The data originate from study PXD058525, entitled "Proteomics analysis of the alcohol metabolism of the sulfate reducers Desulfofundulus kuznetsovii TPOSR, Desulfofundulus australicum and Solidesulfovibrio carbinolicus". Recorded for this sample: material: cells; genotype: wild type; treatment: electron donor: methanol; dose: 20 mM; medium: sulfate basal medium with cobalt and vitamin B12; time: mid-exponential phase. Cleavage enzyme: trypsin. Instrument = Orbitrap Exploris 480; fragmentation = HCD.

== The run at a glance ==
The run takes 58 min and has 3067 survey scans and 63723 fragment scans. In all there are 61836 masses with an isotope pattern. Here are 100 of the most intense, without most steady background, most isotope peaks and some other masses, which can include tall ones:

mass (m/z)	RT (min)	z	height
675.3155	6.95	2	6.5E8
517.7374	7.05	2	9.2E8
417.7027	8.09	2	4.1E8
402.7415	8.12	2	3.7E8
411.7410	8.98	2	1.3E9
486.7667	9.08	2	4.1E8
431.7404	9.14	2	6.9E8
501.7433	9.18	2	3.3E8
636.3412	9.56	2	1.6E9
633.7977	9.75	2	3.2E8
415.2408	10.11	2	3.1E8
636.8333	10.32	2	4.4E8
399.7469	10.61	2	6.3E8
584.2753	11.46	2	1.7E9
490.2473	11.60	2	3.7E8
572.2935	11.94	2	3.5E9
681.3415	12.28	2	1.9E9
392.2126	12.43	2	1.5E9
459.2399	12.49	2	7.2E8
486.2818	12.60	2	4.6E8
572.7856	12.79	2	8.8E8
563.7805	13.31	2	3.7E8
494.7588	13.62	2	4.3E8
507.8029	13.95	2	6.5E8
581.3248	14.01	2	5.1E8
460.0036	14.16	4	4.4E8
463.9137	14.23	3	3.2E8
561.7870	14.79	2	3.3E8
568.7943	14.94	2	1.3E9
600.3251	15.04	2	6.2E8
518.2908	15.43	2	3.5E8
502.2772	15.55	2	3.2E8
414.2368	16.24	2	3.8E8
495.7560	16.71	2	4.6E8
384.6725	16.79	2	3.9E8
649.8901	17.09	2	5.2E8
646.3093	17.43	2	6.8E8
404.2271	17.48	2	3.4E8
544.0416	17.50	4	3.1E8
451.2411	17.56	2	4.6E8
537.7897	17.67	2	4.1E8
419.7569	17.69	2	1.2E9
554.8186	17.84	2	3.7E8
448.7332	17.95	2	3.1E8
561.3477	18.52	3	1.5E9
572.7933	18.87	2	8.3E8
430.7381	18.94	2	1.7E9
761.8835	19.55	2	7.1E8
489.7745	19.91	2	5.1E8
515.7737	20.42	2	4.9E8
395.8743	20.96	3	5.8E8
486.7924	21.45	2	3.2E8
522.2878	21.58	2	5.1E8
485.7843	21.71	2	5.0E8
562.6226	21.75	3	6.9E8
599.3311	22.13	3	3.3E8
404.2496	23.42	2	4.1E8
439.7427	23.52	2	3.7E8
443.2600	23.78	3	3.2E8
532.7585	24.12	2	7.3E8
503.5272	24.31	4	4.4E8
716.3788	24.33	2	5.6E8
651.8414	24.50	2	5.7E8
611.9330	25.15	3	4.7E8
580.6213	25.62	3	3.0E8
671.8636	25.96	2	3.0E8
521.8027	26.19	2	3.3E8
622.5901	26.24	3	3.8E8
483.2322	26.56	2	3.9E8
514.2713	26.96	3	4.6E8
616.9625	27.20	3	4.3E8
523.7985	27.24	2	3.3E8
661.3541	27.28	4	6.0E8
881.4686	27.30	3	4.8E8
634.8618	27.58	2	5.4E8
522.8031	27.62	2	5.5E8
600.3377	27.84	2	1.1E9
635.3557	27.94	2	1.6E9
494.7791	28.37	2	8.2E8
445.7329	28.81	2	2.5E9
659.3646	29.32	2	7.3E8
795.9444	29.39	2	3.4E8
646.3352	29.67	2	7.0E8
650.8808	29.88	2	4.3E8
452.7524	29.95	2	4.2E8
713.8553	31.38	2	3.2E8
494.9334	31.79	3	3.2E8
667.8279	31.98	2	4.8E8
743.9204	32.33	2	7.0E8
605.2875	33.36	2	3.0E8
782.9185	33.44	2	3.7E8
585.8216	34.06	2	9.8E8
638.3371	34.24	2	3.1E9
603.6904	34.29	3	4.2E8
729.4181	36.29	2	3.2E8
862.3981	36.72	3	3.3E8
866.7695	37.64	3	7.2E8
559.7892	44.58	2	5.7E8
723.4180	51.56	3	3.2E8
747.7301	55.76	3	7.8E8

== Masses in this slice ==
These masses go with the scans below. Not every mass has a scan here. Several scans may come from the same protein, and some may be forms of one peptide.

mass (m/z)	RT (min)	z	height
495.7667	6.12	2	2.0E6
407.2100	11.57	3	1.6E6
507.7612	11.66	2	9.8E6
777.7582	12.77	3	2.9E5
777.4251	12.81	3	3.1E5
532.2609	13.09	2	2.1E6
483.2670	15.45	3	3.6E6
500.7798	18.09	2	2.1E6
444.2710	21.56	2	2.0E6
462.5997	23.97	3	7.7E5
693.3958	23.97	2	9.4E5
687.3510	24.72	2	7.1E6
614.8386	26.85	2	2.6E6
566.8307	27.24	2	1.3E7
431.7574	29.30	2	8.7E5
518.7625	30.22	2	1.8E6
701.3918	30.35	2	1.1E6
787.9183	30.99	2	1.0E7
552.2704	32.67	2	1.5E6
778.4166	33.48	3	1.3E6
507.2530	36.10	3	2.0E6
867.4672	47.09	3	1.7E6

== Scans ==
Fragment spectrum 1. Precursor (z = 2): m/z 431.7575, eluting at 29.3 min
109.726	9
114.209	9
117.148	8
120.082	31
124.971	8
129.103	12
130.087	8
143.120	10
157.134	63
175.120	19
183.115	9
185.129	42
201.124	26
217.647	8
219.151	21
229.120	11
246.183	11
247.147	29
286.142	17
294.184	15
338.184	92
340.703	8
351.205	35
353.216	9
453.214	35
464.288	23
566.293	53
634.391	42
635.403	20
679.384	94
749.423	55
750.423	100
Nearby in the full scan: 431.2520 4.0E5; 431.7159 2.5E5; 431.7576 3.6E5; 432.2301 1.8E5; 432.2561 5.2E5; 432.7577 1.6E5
Fragment matches: 294.184: y2 +FK | 351.205: y3 +G | 464.288: y4 +I | 634.391: y6 +GI | 749.423: y7 +D | 229.120: b2 +LD | 286.142: b3 +G | 129.103: y1-H2O | 130.087: y1-NH3 | 201.124: a2 | 120.082: Imm-F
What it could be:
1. LDGIIGFK (99%)
Source protein: ATP-dependent Clp protease ATP-binding subunit ClpA (clpA, A0A4P6HKV8, Solidesulfovibrio carbinolicus)

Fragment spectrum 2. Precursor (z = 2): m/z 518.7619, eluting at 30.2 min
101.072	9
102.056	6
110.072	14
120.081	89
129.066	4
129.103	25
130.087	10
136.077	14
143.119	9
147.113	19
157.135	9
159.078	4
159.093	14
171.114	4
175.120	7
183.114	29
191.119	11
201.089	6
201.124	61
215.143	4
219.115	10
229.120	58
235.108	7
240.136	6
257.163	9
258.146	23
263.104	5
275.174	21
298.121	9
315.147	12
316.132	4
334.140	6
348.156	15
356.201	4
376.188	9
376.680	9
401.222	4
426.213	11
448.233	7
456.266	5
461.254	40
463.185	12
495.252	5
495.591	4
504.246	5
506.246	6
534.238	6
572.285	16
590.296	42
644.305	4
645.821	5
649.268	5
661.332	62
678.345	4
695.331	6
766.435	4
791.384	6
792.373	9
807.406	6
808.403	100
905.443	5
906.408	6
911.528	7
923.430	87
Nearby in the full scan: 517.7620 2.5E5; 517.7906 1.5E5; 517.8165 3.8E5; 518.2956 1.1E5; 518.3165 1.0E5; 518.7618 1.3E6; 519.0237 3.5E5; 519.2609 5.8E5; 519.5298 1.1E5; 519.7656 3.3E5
Fragment matches: 147.113: y1 +K | 275.174: y2 +Q | 461.254: y3 +W | 590.296: y4 +E | 661.332: y5 +A | 808.403: y6 +F | 923.430: y7 +D | 229.120: b2 +LD | 376.188: b3 +F | 129.103: y1-H2O | 130.087: y1-NH3 | 257.163: y2-H2O | 258.146: y2-NH3 | 572.285: y4-H2O | 644.305: y5-NH3 | 906.408: y7-NH3 | 201.124: a2 | 191.119: FA-CO internal | 201.089: AE internal | 219.115: FA internal | 235.108: DF-CO internal | 263.104: DF internal | 298.121: EW-H2O internal | 315.147: WQ internal | 316.132: EW internal | 334.140: DFA internal | 348.156: FAE internal | 463.185: DFAE internal | 534.238: FAEW internal | 101.072: Imm-Q | 102.056: Imm-E | 120.081: Imm-F | 159.093: Imm-W
What it could be:
1. LDFAEWQK (99%)
Source protein: Cell division protein FtsK (C3Y92_11550, A0A4P6HL10, Solidesulfovibrio carbinolicus)

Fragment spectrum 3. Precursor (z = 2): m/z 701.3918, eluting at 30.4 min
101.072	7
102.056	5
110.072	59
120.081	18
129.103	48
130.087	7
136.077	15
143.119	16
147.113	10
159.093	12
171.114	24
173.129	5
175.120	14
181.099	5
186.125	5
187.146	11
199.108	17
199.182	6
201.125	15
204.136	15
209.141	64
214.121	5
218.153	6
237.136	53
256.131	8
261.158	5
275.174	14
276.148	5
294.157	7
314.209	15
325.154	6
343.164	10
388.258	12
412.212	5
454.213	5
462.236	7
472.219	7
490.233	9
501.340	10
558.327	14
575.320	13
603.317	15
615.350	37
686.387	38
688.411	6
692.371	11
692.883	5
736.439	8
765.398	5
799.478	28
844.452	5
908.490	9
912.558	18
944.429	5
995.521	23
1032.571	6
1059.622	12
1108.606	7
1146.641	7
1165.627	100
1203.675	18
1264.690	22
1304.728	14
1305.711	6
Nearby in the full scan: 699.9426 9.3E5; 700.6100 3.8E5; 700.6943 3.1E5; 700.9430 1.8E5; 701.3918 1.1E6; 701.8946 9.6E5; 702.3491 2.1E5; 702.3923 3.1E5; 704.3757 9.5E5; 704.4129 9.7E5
Fragment matches: 147.113: y1 +K | 204.136: y2 +G | 558.327: y6 | 615.350: y7 +G | 686.387: y8 +A | 799.478: y9 +L | 912.558: y10 +L | 1059.622: y11 +F | 1203.675: y13 +GS | 1304.728: y14 +T | 199.108: b2 +PT | 256.131: b3 +G | 343.164: b4 +S | 490.233: b5 +F | 603.317: b6 +L | 844.452: b9 +LAG | 129.103: y1-H2O | 130.087: y1-NH3 | 186.125: y2-H2O | 181.099: b2-H2O | 325.154: b4-H2O | 472.219: b5-H2O | 171.114: a2 | 462.236: a5 | 575.320: a6 | 692.883: precursor-NH3^2+ | 214.121: GVG internal | 120.081: Imm-F
What it could be:
1. PTGSFLLAGPTGVGK (99%)
Source protein: ATP-dependent Clp protease ATP-binding subunit ClpA (clpA, A0A4P6HKV8, Solidesulfovibrio carbinolicus)

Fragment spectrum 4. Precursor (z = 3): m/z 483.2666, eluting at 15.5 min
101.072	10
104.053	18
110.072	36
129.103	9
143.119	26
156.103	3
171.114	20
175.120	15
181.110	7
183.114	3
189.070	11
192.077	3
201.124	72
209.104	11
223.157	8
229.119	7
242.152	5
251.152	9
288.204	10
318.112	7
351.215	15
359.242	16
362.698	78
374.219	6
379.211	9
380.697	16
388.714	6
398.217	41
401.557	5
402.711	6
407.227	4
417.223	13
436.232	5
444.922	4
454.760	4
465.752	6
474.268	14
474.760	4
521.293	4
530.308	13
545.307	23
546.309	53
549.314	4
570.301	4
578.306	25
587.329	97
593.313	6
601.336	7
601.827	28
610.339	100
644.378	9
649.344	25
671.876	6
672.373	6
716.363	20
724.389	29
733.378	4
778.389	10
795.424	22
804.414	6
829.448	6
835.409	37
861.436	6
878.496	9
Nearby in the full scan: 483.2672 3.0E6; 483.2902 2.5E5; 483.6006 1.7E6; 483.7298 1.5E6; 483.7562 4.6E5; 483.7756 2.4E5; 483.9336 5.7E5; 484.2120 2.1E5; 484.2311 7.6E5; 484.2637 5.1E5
Fragment matches: 175.120: y1 +R | 359.242: y3 +LA | 474.268: y4 +D | 545.307: y5 +A | 644.378: y6 +V | 878.496: y8 +PH | 546.309: y10^2+ +GR | 610.339: y11^2+ +Q | 407.227: y11^3+ | 444.922: y12^3+ +I | 229.119: b2 +DI | 570.301: b5 +QGR | 804.414: b7 +PH | 402.711: b7^2+ | 601.336: y11-H2O^2+ | 649.344: b6-H2O | 593.313: b11-NH3^2+ | 201.124: a2 | 101.072: Imm-Q | 110.072: Imm-H
What it could be:
1. DIQGRPHVADLAR (99%)
Source protein: Cell division protein FtsK (C3Y92_11550, A0A4P6HL10, Solidesulfovibrio carbinolicus)
Probable second peptide in the scan: MGEAGFAQR, charge 2, m/z 483.73; its peaks: 189.070: b2 | 318.112: b3 | 374.219: y3 | 578.306: y5 | 778.389: y7 | 835.409: y8

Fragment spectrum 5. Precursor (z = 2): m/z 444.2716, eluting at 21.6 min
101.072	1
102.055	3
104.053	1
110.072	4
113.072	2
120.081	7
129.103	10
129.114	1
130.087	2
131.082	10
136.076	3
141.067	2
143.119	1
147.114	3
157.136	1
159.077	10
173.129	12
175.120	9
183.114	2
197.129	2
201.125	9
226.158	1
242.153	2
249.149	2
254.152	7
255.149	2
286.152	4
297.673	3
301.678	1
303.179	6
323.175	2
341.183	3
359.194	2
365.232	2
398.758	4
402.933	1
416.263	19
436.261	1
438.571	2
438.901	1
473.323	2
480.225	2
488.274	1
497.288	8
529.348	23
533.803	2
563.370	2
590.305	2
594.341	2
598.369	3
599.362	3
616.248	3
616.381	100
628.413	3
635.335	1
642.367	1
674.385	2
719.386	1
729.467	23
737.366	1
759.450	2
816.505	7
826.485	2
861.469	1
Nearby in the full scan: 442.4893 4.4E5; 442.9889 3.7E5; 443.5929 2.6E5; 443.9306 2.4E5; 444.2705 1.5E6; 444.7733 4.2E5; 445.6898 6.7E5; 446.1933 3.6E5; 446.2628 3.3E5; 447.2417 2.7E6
Fragment matches: 175.120: y1 +R | 303.179: y2 +Q | 416.263: y3 +I | 529.348: y4 +L | 616.381: y5 +S | 729.467: y6 +I | 816.505: y7 +S | 159.077: b2 +AS | 359.194: b4 +IS | 286.152: y2-NH3 | 598.369: y5-H2O | 141.067: b2-H2O | 254.152: b3-H2O | 341.183: b4-H2O | 131.082: a2 | 173.129: SI-CO internal | 183.114: SI-H2O internal | 201.125: SI internal | 242.153: IQ internal | 101.072: Imm-Q | 129.114: Imm-R
What it could be:
1. ASISLIQR (98%)
Source protein: Cell division protein FtsK (C3Y92_11550, A0A4P6HL10, Solidesulfovibrio carbinolicus)

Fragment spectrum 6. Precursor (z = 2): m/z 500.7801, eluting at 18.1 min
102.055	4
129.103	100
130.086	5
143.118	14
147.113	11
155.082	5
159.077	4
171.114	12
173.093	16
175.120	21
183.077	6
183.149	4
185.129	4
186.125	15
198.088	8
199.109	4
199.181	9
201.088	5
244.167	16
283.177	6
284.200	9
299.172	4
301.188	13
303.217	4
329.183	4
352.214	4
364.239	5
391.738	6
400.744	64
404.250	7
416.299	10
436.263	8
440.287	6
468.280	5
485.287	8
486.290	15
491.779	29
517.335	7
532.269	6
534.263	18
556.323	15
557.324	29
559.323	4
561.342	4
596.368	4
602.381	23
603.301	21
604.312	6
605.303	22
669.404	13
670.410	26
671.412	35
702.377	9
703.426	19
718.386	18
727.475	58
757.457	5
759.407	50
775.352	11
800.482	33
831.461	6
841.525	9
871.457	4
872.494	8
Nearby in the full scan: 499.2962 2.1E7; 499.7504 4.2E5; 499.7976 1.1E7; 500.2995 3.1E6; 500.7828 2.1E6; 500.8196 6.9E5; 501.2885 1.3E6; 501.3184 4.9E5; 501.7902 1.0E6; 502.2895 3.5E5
Fragment matches: 175.120: y1 +R | 532.269: y4 +EVE | 603.301: y5 +A | 702.377: y6 +V | 759.407: y7 +G | 872.494: y8 +I | 299.172: b4 | 491.779: precursor-H2O^2+ | 102.055: Imm-E
What it could be:
1. GAIGVAEVER (99%)
Source protein: ATP-dependent Clp protease ATP-binding subunit ClpA (clpA, A0A4P6HKV8, Solidesulfovibrio carbinolicus)
Probable second peptide in the scan: GTGIIAGGPVR, charge 2, m/z 499.30; its peaks: 159.077: b2 | 329.183: b4 | 485.287: y5 | 556.323: y6 | 669.404: y7

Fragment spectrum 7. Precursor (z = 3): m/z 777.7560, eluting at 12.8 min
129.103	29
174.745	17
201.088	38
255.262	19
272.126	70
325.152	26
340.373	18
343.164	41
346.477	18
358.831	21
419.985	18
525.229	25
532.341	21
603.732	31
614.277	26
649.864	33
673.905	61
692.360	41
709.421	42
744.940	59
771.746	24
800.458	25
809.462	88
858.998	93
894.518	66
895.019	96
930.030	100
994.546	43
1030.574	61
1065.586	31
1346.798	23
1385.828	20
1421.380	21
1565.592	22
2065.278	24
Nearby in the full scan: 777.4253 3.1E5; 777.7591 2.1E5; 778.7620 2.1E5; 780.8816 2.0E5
Fragment matches: 532.341: y10^2+ | 1346.798: y13 +PAD | 673.905: y13^2+ | 709.421: y14^2+ +A | 744.940: y15^2+ +A | 809.462: y16^2+ +E | 858.998: y17^2+ +V | 894.518: y18^2+ +A | 930.030: y19^2+ +A | 994.546: y20^2+ +E | 1065.586: y22^2+ +AA | 201.088: b2 +EA | 272.126: b3 +A | 343.164: b4 +A | 614.277: b7 +EAA | 129.103: y1-H2O | 800.458: y16-H2O^2+ | 325.152: b4-H2O | 525.229: b6-H2O | 771.746: precursor-NH3^3+ | 895.019: y18^2+ isotope
What it could be:
1. EAAAEAAVEAAPADKPARPAKPAK isolated at M+1 (90%)
Source protein: Cell division protein FtsK (C3Y92_11550, A0A4P6HL10, Solidesulfovibrio carbinolicus)

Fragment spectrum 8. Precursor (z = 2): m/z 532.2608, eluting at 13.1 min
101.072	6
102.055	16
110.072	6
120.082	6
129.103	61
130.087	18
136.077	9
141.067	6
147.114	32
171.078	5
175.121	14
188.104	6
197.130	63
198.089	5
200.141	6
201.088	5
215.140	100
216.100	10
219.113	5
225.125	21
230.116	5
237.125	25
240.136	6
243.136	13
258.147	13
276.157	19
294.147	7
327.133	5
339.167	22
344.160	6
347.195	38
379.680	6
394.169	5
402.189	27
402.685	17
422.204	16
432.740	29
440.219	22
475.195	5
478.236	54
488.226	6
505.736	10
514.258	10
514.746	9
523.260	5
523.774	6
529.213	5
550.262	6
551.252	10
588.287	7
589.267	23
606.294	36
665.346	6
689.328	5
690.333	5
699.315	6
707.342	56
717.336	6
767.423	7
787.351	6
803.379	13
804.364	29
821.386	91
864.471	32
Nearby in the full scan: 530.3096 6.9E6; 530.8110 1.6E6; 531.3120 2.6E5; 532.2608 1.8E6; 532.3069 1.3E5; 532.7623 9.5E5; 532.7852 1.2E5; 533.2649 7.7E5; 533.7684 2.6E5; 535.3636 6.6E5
Fragment matches: 147.114: y1 +K | 276.157: y2 +E | 347.195: y3 +A | 478.236: y4 +M | 606.294: y5 +Q | 707.342: y6 +T | 821.386: y7 +N | 243.136: b2 +EL | 129.103: y1-H2O | 130.087: y1-NH3 | 258.147: y2-H2O | 588.287: y5-H2O | 589.267: y5-NH3 | 689.328: y6-H2O | 803.379: y7-H2O | 804.364: y7-NH3 | 402.189: y7-H2O^2+ | 402.685: y7-NH3^2+ | 225.125: b2-H2O | 339.167: b3-H2O | 440.219: b4-H2O | 699.315: b6-H2O | 102.055: a1 | 215.140: a2 | 523.260: precursor-H2O^2+ | 188.104: NT-CO internal | 198.089: NT-H2O internal | 201.088: AE internal | 216.100: NT internal | 230.116: TQ internal | 344.160: NTQ internal | 101.072: Imm-Q
What it could be:
1. ELNTQMAEK (99%)
Source protein: ATP-dependent Clp protease ATP-binding subunit ClpA (clpA, A0A4P6HKV8, Solidesulfovibrio carbinolicus)

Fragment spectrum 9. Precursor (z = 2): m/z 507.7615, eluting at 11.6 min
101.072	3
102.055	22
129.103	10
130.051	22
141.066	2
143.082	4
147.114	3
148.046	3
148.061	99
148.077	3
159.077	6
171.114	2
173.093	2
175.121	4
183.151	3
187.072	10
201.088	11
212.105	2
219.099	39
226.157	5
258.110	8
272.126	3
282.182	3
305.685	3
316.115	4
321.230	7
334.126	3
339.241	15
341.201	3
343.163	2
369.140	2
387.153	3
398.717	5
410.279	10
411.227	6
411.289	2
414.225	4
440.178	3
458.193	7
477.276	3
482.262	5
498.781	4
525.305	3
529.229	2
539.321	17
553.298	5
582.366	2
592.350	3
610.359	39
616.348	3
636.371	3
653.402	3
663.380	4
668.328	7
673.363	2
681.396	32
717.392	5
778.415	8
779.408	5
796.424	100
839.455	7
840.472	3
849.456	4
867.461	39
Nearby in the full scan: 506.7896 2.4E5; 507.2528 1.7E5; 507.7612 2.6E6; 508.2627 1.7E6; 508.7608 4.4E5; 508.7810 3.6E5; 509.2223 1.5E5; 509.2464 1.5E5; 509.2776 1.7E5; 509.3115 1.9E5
Fragment matches: 148.061: y1 +E | 219.099: y2 +A | 334.126: y3 +D | 226.157: b2 +KP | 339.241: b3 +I | 410.279: b4 +A | 539.321: b5 +E | 610.359: b6 +A | 305.685: b6^2+ | 681.396: b7 +A | 341.201: b7^2+ | 796.424: b8 +D | 398.717: b8^2+ | 867.461: b9 +A | 130.051: y1-H2O | 201.088: y2-H2O | 316.115: y3-H2O | 387.153: y4-H2O | 458.193: y5-H2O | 321.230: b3-H2O | 592.350: b6-H2O | 663.380: b7-H2O | 778.415: b8-H2O | 849.456: b9-H2O | 582.366: a6 | 653.402: a7 | 143.082: AA internal | 159.077: AD-CO internal | 187.072: AD internal | 258.110: AAD internal | 272.126: AEA internal | 282.182: PIA internal | 343.163: AEAA internal | 411.227: PIAE internal | 482.262: PIAEA internal | 553.298: PIAEAA internal | 102.055: Imm-E
What it could be:
1. KPIAEAADAE (99%)
Source protein: ATP-dependent Clp protease ATP-binding subunit ClpA (clpA, A0A4P6HKV8, Solidesulfovibrio carbinolicus)

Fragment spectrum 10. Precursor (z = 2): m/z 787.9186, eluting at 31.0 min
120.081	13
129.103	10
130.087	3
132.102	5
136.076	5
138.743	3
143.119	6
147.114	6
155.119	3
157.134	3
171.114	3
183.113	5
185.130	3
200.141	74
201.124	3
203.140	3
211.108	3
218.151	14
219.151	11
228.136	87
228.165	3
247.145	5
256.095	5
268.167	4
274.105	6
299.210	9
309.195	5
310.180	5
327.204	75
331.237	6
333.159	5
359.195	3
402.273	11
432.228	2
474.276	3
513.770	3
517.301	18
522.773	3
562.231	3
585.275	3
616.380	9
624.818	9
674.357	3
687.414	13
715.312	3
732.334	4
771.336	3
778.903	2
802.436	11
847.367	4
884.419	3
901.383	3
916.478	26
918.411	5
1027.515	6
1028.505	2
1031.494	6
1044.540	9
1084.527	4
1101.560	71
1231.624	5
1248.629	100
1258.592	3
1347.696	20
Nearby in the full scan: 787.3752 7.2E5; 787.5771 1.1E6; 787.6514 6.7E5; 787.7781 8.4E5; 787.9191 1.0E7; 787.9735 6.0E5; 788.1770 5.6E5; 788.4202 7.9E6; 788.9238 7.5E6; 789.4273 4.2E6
Fragment matches: 147.114: y1 +K | 218.151: y2 +A | 331.237: y3 +I | 402.273: y4 +A | 517.301: y5 +D | 687.414: y7 +AV | 802.436: y8 +D | 916.478: y9 +N | 1044.540: y10 +Q | 522.773: y10^2+ | 1101.560: y11 +G | 1248.629: y12 +F | 624.818: y12^2+ | 1347.696: y13 +V | 674.357: y13^2+ | 228.136: b2 +NL | 327.204: b3 +V | 474.276: b4 +F | 129.103: y1-H2O | 130.087: y1-NH3 | 201.124: y2-NH3 | 1027.515: y10-NH3 | 513.770: y10-H2O^2+ | 1084.527: y11-NH3 | 211.108: b2-NH3 | 309.195: b3-H2O | 310.180: b3-NH3 | 200.141: a2 | 299.210: a3 | 143.119: AV-CO internal | 157.134: AI-CO internal | 171.114: AV internal | 185.130: AI internal | 219.151: VF-CO internal | 247.145: VF internal | 333.159: FGQ internal | 432.228: VFGQ internal | 120.081: Imm-F
What it could be:
1. NLVFGQNDAVDAIAK (99%)
Source protein: ATP-dependent Clp protease ATP-binding subunit ClpA (clpA, A0A4P6HKV8, Solidesulfovibrio carbinolicus)

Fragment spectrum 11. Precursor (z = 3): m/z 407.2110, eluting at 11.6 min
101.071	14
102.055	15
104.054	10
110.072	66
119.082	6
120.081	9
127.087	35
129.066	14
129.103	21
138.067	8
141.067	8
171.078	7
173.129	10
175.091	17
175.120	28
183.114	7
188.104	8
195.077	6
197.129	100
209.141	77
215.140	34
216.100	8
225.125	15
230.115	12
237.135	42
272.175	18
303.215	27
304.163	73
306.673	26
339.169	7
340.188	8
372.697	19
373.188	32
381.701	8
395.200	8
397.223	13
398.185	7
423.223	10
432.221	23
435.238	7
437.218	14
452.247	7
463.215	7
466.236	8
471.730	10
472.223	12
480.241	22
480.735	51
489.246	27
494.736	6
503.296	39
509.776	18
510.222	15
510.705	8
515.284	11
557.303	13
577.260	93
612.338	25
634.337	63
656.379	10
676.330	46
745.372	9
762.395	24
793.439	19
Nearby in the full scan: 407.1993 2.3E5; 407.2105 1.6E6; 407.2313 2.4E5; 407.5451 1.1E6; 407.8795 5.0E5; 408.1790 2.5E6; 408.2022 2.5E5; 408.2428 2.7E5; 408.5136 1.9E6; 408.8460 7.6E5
Against scan 8, the neutral mass is about 156.10 Da heavier. Moved by the same mass: scan 8's y1 to 303.215 (y2 here), y3 to 503.296 (y4 here), y4 to 634.337 (y5 here), y5 to 762.395 (y6 here).
Fragment matches: 175.120: y1 +R | 303.215: y2 +K | 503.296: y4 +AE | 634.337: y5 +M | 762.395: y6 +Q | 381.701: y6^2+ | 489.246: y8^2+ +NT | 745.372: y6-NH3 | 372.697: y6-H2O^2+ | 373.188: y6-NH3^2+ | 423.223: y7-H2O^2+ | 480.241: y8-H2O^2+ | 480.735: y8-NH3^2+ | 225.125: b2-H2O | 339.169: b3-H2O | 102.055: a1 | 215.140: a2 | 101.071: Imm-Q | 104.054: Imm-M
What it could be:
1. ELNTQMAEKR (99%)
Source protein: ATP-dependent Clp protease ATP-binding subunit ClpA (clpA, A0A4P6HKV8, Solidesulfovibrio carbinolicus)

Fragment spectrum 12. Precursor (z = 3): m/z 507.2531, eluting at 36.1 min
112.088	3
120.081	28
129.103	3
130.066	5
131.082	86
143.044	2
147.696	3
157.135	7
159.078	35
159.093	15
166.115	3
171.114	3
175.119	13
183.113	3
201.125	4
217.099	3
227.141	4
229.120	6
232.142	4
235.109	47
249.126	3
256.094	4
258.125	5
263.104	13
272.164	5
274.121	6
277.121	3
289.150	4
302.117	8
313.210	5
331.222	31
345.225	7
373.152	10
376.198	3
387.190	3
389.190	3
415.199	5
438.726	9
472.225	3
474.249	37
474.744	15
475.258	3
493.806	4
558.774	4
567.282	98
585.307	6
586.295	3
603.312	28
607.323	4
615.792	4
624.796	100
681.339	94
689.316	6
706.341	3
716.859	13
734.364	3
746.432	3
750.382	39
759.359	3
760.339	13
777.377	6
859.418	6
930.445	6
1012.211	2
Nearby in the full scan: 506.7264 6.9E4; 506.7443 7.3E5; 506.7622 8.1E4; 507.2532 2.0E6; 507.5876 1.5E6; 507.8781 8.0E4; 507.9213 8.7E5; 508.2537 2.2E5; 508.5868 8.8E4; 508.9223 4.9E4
Fragment matches: 175.119: y1 +R | 331.222: y2 +R | 166.115: y2^2+ | 289.150: y4^2+ +MD | 706.341: y5 +E | 777.377: y6 +A | 389.190: y6^2+ | 438.726: y7^2+ +V | 474.249: y8^2+ +A | 567.282: y9^2+ +W | 624.796: y10^2+ +D | 681.339: y11^2+ +L | 716.859: y12^2+ +A | 159.078: b2 +SA | 272.164: b3 +L | 387.190: b4 +D | 313.210: y2-H2O | 689.316: y5-NH3 | 759.359: y6-H2O | 760.339: y6-NH3 | 859.418: y7-NH3 | 930.445: y8-NH3 | 558.774: y9-NH3^2+ | 615.792: y10-H2O^2+ | 131.082: a2 | 171.114: AV internal | 201.125: LD-CO internal | 229.120: LD internal | 258.125: WA internal | 274.121: DW-CO internal | 302.117: DW internal | 373.152: DWA internal | 415.199: LDW internal | 472.225: DWAV internal | 112.088: Imm-R-NH3 | 159.093: Imm-W
What it could be:
1. SALDWAVAEMDRR (99%)
Source protein: Cell division protein FtsK (C3Y92_11550, A0A4P6HL10, Solidesulfovibrio carbinolicus)

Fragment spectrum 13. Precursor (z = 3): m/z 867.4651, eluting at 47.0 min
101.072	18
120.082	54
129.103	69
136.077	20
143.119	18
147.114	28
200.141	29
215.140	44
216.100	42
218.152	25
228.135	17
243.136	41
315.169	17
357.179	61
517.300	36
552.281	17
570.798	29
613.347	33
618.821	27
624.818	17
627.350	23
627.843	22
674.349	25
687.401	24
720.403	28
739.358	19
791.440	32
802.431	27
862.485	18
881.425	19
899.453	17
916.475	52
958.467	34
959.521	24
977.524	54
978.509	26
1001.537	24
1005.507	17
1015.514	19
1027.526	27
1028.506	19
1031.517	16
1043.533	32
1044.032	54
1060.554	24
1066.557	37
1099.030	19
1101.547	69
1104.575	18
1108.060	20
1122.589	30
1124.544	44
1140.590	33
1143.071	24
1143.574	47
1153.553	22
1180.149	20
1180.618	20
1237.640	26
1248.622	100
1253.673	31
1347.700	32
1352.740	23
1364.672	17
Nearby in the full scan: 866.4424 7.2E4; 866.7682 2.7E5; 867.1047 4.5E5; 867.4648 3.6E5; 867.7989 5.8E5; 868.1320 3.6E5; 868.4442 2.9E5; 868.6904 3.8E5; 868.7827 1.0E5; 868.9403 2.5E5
Compared with scan 10, the neutral mass is about 1025.55 Da heavier. Recurring here: that scan's y7, y8, y9, y11, y12, y12^2+, y13 and y13^2+. Moved by the same mass: scan 10's b2 to 1253.673 (b11 here), b3 to 1352.740 (b12 here).
Fragment matches: 147.114: y1 +K | 218.152: y2 +A | 517.300: y5 +DAI | 687.401: y7 +AV | 802.431: y8 +D | 916.475: y9 +N | 1101.547: y11 +GQ | 1248.622: y12 +F | 624.818: y12^2+ | 1347.700: y13 +V | 674.349: y13^2+ | 1001.537: y19^2+ | 1122.589: y21^2+ +LE | 243.136: b2 +LE | 357.179: b3 +N | 1140.590: b10 | 570.798: b10^2+ | 1253.673: b11 +L | 627.350: b11^2+ | 1352.740: b12 +V | 129.103: y1-H2O | 200.141: y2-H2O | 899.453: y9-NH3 | 1027.526: y10-NH3 | 881.425: b8-NH3 | 618.821: b11-NH3^2+ | 215.140: a2 | 228.135: NL internal | 101.072: Imm-Q | 120.082: Imm-F
What it could be:
1. LENLEGELKNLVFGQNDAVDAIAK (99%)
Source protein: ATP-dependent Clp protease ATP-binding subunit ClpA (clpA, A0A4P6HKV8, Solidesulfovibrio carbinolicus)

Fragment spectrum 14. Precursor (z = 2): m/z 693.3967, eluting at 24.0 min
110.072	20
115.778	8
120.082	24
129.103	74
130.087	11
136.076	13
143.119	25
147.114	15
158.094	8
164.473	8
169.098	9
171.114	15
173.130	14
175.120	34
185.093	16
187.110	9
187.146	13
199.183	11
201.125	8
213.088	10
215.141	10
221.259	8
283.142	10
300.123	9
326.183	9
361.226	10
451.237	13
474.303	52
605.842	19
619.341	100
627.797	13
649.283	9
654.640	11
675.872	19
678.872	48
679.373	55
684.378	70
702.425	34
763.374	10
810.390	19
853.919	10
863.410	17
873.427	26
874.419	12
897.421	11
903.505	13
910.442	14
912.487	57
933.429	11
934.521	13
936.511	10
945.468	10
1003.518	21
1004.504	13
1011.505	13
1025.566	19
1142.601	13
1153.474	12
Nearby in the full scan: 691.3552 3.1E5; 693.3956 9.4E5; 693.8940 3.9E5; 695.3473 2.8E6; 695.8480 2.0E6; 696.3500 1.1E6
Fragment matches: 175.120: y1 +R | 361.226: y3 +VS | 474.303: y4 +L | 702.425: y6 +ID | 1003.518: y9 +GED | 684.378: b6 | 912.487: b8 +ID | 1025.566: b9 +L | 158.094: y1-NH3 | 1142.601: y10-NH3 | 199.183: a2
What it could be:
1. LLRGEDIDLVSR (90%)
Source protein: Helix-turn-helix domain-containing protein (C3Y92_20195, A0A4P6HTS8, Solidesulfovibrio carbinolicus)

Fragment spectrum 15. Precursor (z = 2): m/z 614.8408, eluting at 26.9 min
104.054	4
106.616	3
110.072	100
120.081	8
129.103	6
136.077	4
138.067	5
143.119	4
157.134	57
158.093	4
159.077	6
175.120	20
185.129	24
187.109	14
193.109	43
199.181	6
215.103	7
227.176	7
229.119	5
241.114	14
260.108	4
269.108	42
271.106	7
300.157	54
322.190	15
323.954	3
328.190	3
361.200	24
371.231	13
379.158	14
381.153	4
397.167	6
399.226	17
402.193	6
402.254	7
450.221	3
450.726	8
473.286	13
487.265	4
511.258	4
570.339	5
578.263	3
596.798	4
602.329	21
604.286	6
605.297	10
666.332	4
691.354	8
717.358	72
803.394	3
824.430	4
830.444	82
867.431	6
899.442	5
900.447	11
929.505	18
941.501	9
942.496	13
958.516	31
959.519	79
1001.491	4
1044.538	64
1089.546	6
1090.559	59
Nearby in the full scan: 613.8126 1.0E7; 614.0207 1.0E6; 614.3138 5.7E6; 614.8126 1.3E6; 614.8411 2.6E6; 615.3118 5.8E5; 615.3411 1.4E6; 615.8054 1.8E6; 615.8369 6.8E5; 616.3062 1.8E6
Fragment matches: 175.120: y1 +R | 473.286: y5 | 602.329: y6 +E | 717.358: y7 +D | 830.444: y8 +I | 929.505: y9 +V | 1044.538: y10 +D | 185.129: b2 +AI | 300.157: b3 +D | 399.226: b4 +V | 158.093: y1-NH3 | 157.134: a2 | 371.231: a4 | 187.109: DV-CO internal | 215.103: DV internal | 229.119: ID internal | 328.190: IDV internal
What it could be:
1. AIDVIDEAGAVR (90%)
Source protein: ATP-dependent Clp protease ATP-binding subunit ClpA (clpA, A0A4P6HKV8, Solidesulfovibrio carbinolicus)

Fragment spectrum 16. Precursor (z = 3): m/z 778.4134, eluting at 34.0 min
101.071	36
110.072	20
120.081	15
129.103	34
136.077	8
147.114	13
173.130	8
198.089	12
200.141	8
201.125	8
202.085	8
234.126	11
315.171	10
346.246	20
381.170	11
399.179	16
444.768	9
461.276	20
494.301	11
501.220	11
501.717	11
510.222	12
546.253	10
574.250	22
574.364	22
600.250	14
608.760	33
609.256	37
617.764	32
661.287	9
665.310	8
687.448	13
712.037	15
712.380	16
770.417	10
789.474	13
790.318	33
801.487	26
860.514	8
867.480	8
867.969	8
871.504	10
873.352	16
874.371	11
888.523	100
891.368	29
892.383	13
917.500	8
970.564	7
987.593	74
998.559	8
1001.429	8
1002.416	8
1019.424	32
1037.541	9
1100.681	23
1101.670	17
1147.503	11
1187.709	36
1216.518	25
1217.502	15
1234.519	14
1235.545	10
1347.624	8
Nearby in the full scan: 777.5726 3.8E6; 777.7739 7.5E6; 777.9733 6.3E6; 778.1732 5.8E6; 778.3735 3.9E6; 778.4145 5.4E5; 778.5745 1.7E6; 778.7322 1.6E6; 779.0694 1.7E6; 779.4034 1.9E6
Fragment matches: -
What it could be: no confident match
Seems to contain ions of: NFHFDETQQSLVSNILDAKK, charge 3, m/z 778.73; its peaks: 147.114: y1 | 346.246: y3 | 399.179: b3 | 790.318: b6 | 801.487: y7 | 891.368: b7 | 1019.424: b8 | 1234.519: b10

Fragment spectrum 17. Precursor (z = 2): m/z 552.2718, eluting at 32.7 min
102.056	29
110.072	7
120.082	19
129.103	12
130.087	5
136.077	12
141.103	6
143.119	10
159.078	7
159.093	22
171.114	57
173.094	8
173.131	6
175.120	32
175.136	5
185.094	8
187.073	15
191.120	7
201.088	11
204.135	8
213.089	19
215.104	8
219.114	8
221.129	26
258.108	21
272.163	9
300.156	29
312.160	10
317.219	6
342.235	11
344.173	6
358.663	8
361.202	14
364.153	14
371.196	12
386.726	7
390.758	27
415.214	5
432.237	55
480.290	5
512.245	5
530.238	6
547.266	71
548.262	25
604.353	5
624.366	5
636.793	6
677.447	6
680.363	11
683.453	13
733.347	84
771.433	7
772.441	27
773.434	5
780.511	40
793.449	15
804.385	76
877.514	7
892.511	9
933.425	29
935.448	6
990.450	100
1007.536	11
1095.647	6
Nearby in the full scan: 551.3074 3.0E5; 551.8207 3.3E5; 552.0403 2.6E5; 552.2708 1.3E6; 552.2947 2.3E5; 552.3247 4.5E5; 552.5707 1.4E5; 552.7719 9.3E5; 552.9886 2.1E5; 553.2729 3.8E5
Fragment matches: 175.120: y1 +R | 361.202: y2 +W | 432.237: y3 +A | 547.266: y4 +D | 733.347: y5 +W | 804.385: y6 +A | 933.425: y7 +E | 990.450: y8 +G | 171.114: b2 +LG | 300.156: b3 +E | 371.196: b4 +A | 344.173: y2-NH3 | 415.214: y3-NH3 | 530.238: y4-NH3 | 358.663: y5-NH3^2+ | 143.119: a2 | 272.163: a3 | 159.078: GE-CO internal | 173.094: EA-CO internal | 187.073: GE internal | 201.088: EA internal | 258.108: GEA internal | 102.056: Imm-E | 159.093: Imm-W
What it could be:
1. LGEAWDAWR (99%)
Source protein: Cell division protein FtsK (C3Y92_11550, A0A4P6HL10, Solidesulfovibrio carbinolicus)

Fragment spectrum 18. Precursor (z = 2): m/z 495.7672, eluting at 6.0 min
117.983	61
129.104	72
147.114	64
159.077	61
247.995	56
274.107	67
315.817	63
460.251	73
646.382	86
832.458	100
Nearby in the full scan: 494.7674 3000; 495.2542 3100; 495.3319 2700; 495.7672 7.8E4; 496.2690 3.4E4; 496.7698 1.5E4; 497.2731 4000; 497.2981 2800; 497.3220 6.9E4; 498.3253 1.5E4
Fragment matches: 147.114: y1 +K | 646.382: y6 | 832.458: y8 +DA | 460.251: y9^2+ +S | 159.077: b2 +AS | 274.107: b3 +D | 129.104: y1-H2O
What it could be:
1. ASDAADKGKK (99%)
Source protein: ATP-dependent Clp protease ATP-binding subunit ClpA (clpA, A0A4P6HKV8, Solidesulfovibrio carbinolicus)

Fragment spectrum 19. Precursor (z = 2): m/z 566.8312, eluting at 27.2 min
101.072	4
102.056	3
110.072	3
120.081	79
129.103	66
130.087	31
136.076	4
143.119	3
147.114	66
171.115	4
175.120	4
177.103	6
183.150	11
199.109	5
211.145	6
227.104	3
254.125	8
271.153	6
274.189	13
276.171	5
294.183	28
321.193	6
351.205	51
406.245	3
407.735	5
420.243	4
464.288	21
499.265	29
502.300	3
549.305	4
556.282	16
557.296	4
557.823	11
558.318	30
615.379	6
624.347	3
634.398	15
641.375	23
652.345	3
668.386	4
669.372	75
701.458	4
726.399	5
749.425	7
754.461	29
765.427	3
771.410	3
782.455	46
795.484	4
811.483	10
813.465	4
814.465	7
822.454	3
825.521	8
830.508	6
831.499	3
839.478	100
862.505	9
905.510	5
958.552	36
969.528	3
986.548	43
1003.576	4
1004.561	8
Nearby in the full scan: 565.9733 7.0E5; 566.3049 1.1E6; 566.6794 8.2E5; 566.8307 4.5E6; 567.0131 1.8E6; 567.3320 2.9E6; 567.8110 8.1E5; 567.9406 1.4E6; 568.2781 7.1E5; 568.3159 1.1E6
Against scan 1, the neutral mass is about 270.15 Da heavier. The peaks in common include scan 1's y2, y3, y4, y6 and y7. Shifted by that mass: scan 1's b2 to 499.265 (b4 here), b3 to 556.282 (b5 here).
Fragment matches: 147.114: y1 +K | 294.183: y2 +F | 351.205: y3 +G | 464.288: y4 +I | 634.398: y6 +GI | 749.425: y7 +D | 862.505: y8 +L | 271.153: b2 +NR | 499.265: b4 +LD | 556.282: b5 +G | 669.372: b6 +I | 782.455: b7 +I | 839.478: b8 +G | 420.243: b8^2+ | 986.548: b9 +F | 129.103: y1-H2O | 130.087: y1-NH3 | 276.171: y2-H2O | 254.125: b2-NH3 | 652.345: b6-NH3 | 765.427: b7-NH3 | 822.454: b8-NH3 | 969.528: b9-NH3 | 641.375: a6 | 754.461: a7 | 811.483: a8 | 958.552: a9 | 557.823: precursor-H2O^2+ | 558.318: precursor-NH3^2+ | 143.119: GI-CO internal | 171.115: GI internal | 120.081: Imm-F
What it could be:
1. NRLDGIIGFK (99%)
Source protein: ATP-dependent Clp protease ATP-binding subunit ClpA (clpA, A0A4P6HKV8, Solidesulfovibrio carbinolicus)

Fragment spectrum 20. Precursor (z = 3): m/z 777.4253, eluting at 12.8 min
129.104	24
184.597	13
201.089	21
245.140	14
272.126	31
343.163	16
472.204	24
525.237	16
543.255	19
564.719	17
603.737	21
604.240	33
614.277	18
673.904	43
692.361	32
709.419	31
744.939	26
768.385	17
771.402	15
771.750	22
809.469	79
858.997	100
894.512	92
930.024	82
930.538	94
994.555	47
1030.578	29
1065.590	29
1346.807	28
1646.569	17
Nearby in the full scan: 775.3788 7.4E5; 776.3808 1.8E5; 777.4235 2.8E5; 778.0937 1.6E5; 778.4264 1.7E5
Fragment matches: 1346.807: y13 | 673.904: y13^2+ | 709.419: y14^2+ +A | 744.939: y15^2+ +A | 809.469: y16^2+ +E | 858.997: y17^2+ +V | 894.512: y18^2+ +A | 930.024: y19^2+ +A | 994.555: y20^2+ +E | 1065.590: y22^2+ +AA | 201.089: b2 +EA | 272.126: b3 +A | 343.163: b4 +A | 472.204: b5 +E | 614.277: b7 +AA | 129.104: y1-H2O | 525.237: b6-H2O | 771.750: precursor-NH3^3+
What it could be:
1. EAAAEAAVEAAPADKPARPAKPAK (90%)
Source protein: Cell division protein FtsK (C3Y92_11550, A0A4P6HL10, Solidesulfovibrio carbinolicus)

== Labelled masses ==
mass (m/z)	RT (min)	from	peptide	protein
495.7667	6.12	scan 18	ASDAADKGKK	clpA
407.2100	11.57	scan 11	ELNTQMAEKR	clpA
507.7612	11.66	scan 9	KPIAEAADAE	clpA
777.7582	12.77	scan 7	EAAAEAAVEAAPADKPARPAKPAK isolated at M+1	Cell division protein FtsK (A0A4P6HL10)
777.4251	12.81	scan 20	EAAAEAAVEAAPADKPARPAKPAK	Cell division protein FtsK (A0A4P6HL10)
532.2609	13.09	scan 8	ELNTQMAEK	clpA
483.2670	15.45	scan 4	DIQGRPHVADLAR	Cell division protein FtsK (A0A4P6HL10)
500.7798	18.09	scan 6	GAIGVAEVER	clpA
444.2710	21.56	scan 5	ASISLIQR	Cell division protein FtsK (A0A4P6HL10)
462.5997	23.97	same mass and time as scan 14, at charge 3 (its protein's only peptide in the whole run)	LLRGEDIDLVSR	Helix-turn-helix domain-containing protein (A0A4P6HTS8) (rests on one peptide)
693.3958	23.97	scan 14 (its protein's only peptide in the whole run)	LLRGEDIDLVSR	Helix-turn-helix domain-containing protein (A0A4P6HTS8) (rests on one peptide)
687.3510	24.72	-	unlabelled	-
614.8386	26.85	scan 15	AIDVIDEAGAVR	clpA
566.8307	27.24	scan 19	NRLDGIIGFK	clpA
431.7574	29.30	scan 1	LDGIIGFK	clpA
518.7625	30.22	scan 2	LDFAEWQK	Cell division protein FtsK (A0A4P6HL10)
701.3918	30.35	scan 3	PTGSFLLAGPTGVGK	clpA
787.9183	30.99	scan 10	NLVFGQNDAVDAIAK	clpA
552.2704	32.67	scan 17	LGEAWDAWR	Cell division protein FtsK (A0A4P6HL10)
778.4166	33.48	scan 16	unlabelled	-
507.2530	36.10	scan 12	SALDWAVAEMDRR	Cell division protein FtsK (A0A4P6HL10)
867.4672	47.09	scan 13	LENLEGELKNLVFGQNDAVDAIAK	clpA

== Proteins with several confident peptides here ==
- Scans 1, 3, 6, 8, 9, 10, 11, 13, 15, 18 and 19: 11 peptides of ATP-dependent Clp protease ATP-binding subunit ClpA (clpA, A0A4P6HKV8, Solidesulfovibrio carbinolicus). These scans cover residues 394-405, 414-423, 444-467, 482-496, 619-628, 640-649, 666-675 and 753-762 of its 762 residues.
- Scans 2, 4, 5, 7, 12, 17 and 20: 6 peptides of Cell division protein FtsK (C3Y92_11550, A0A4P6HL10, Solidesulfovibrio carbinolicus). These scans cover residues 192-200, 208-231, 461-473, 541-553, 719-726 and 763-770 of its 808 residues.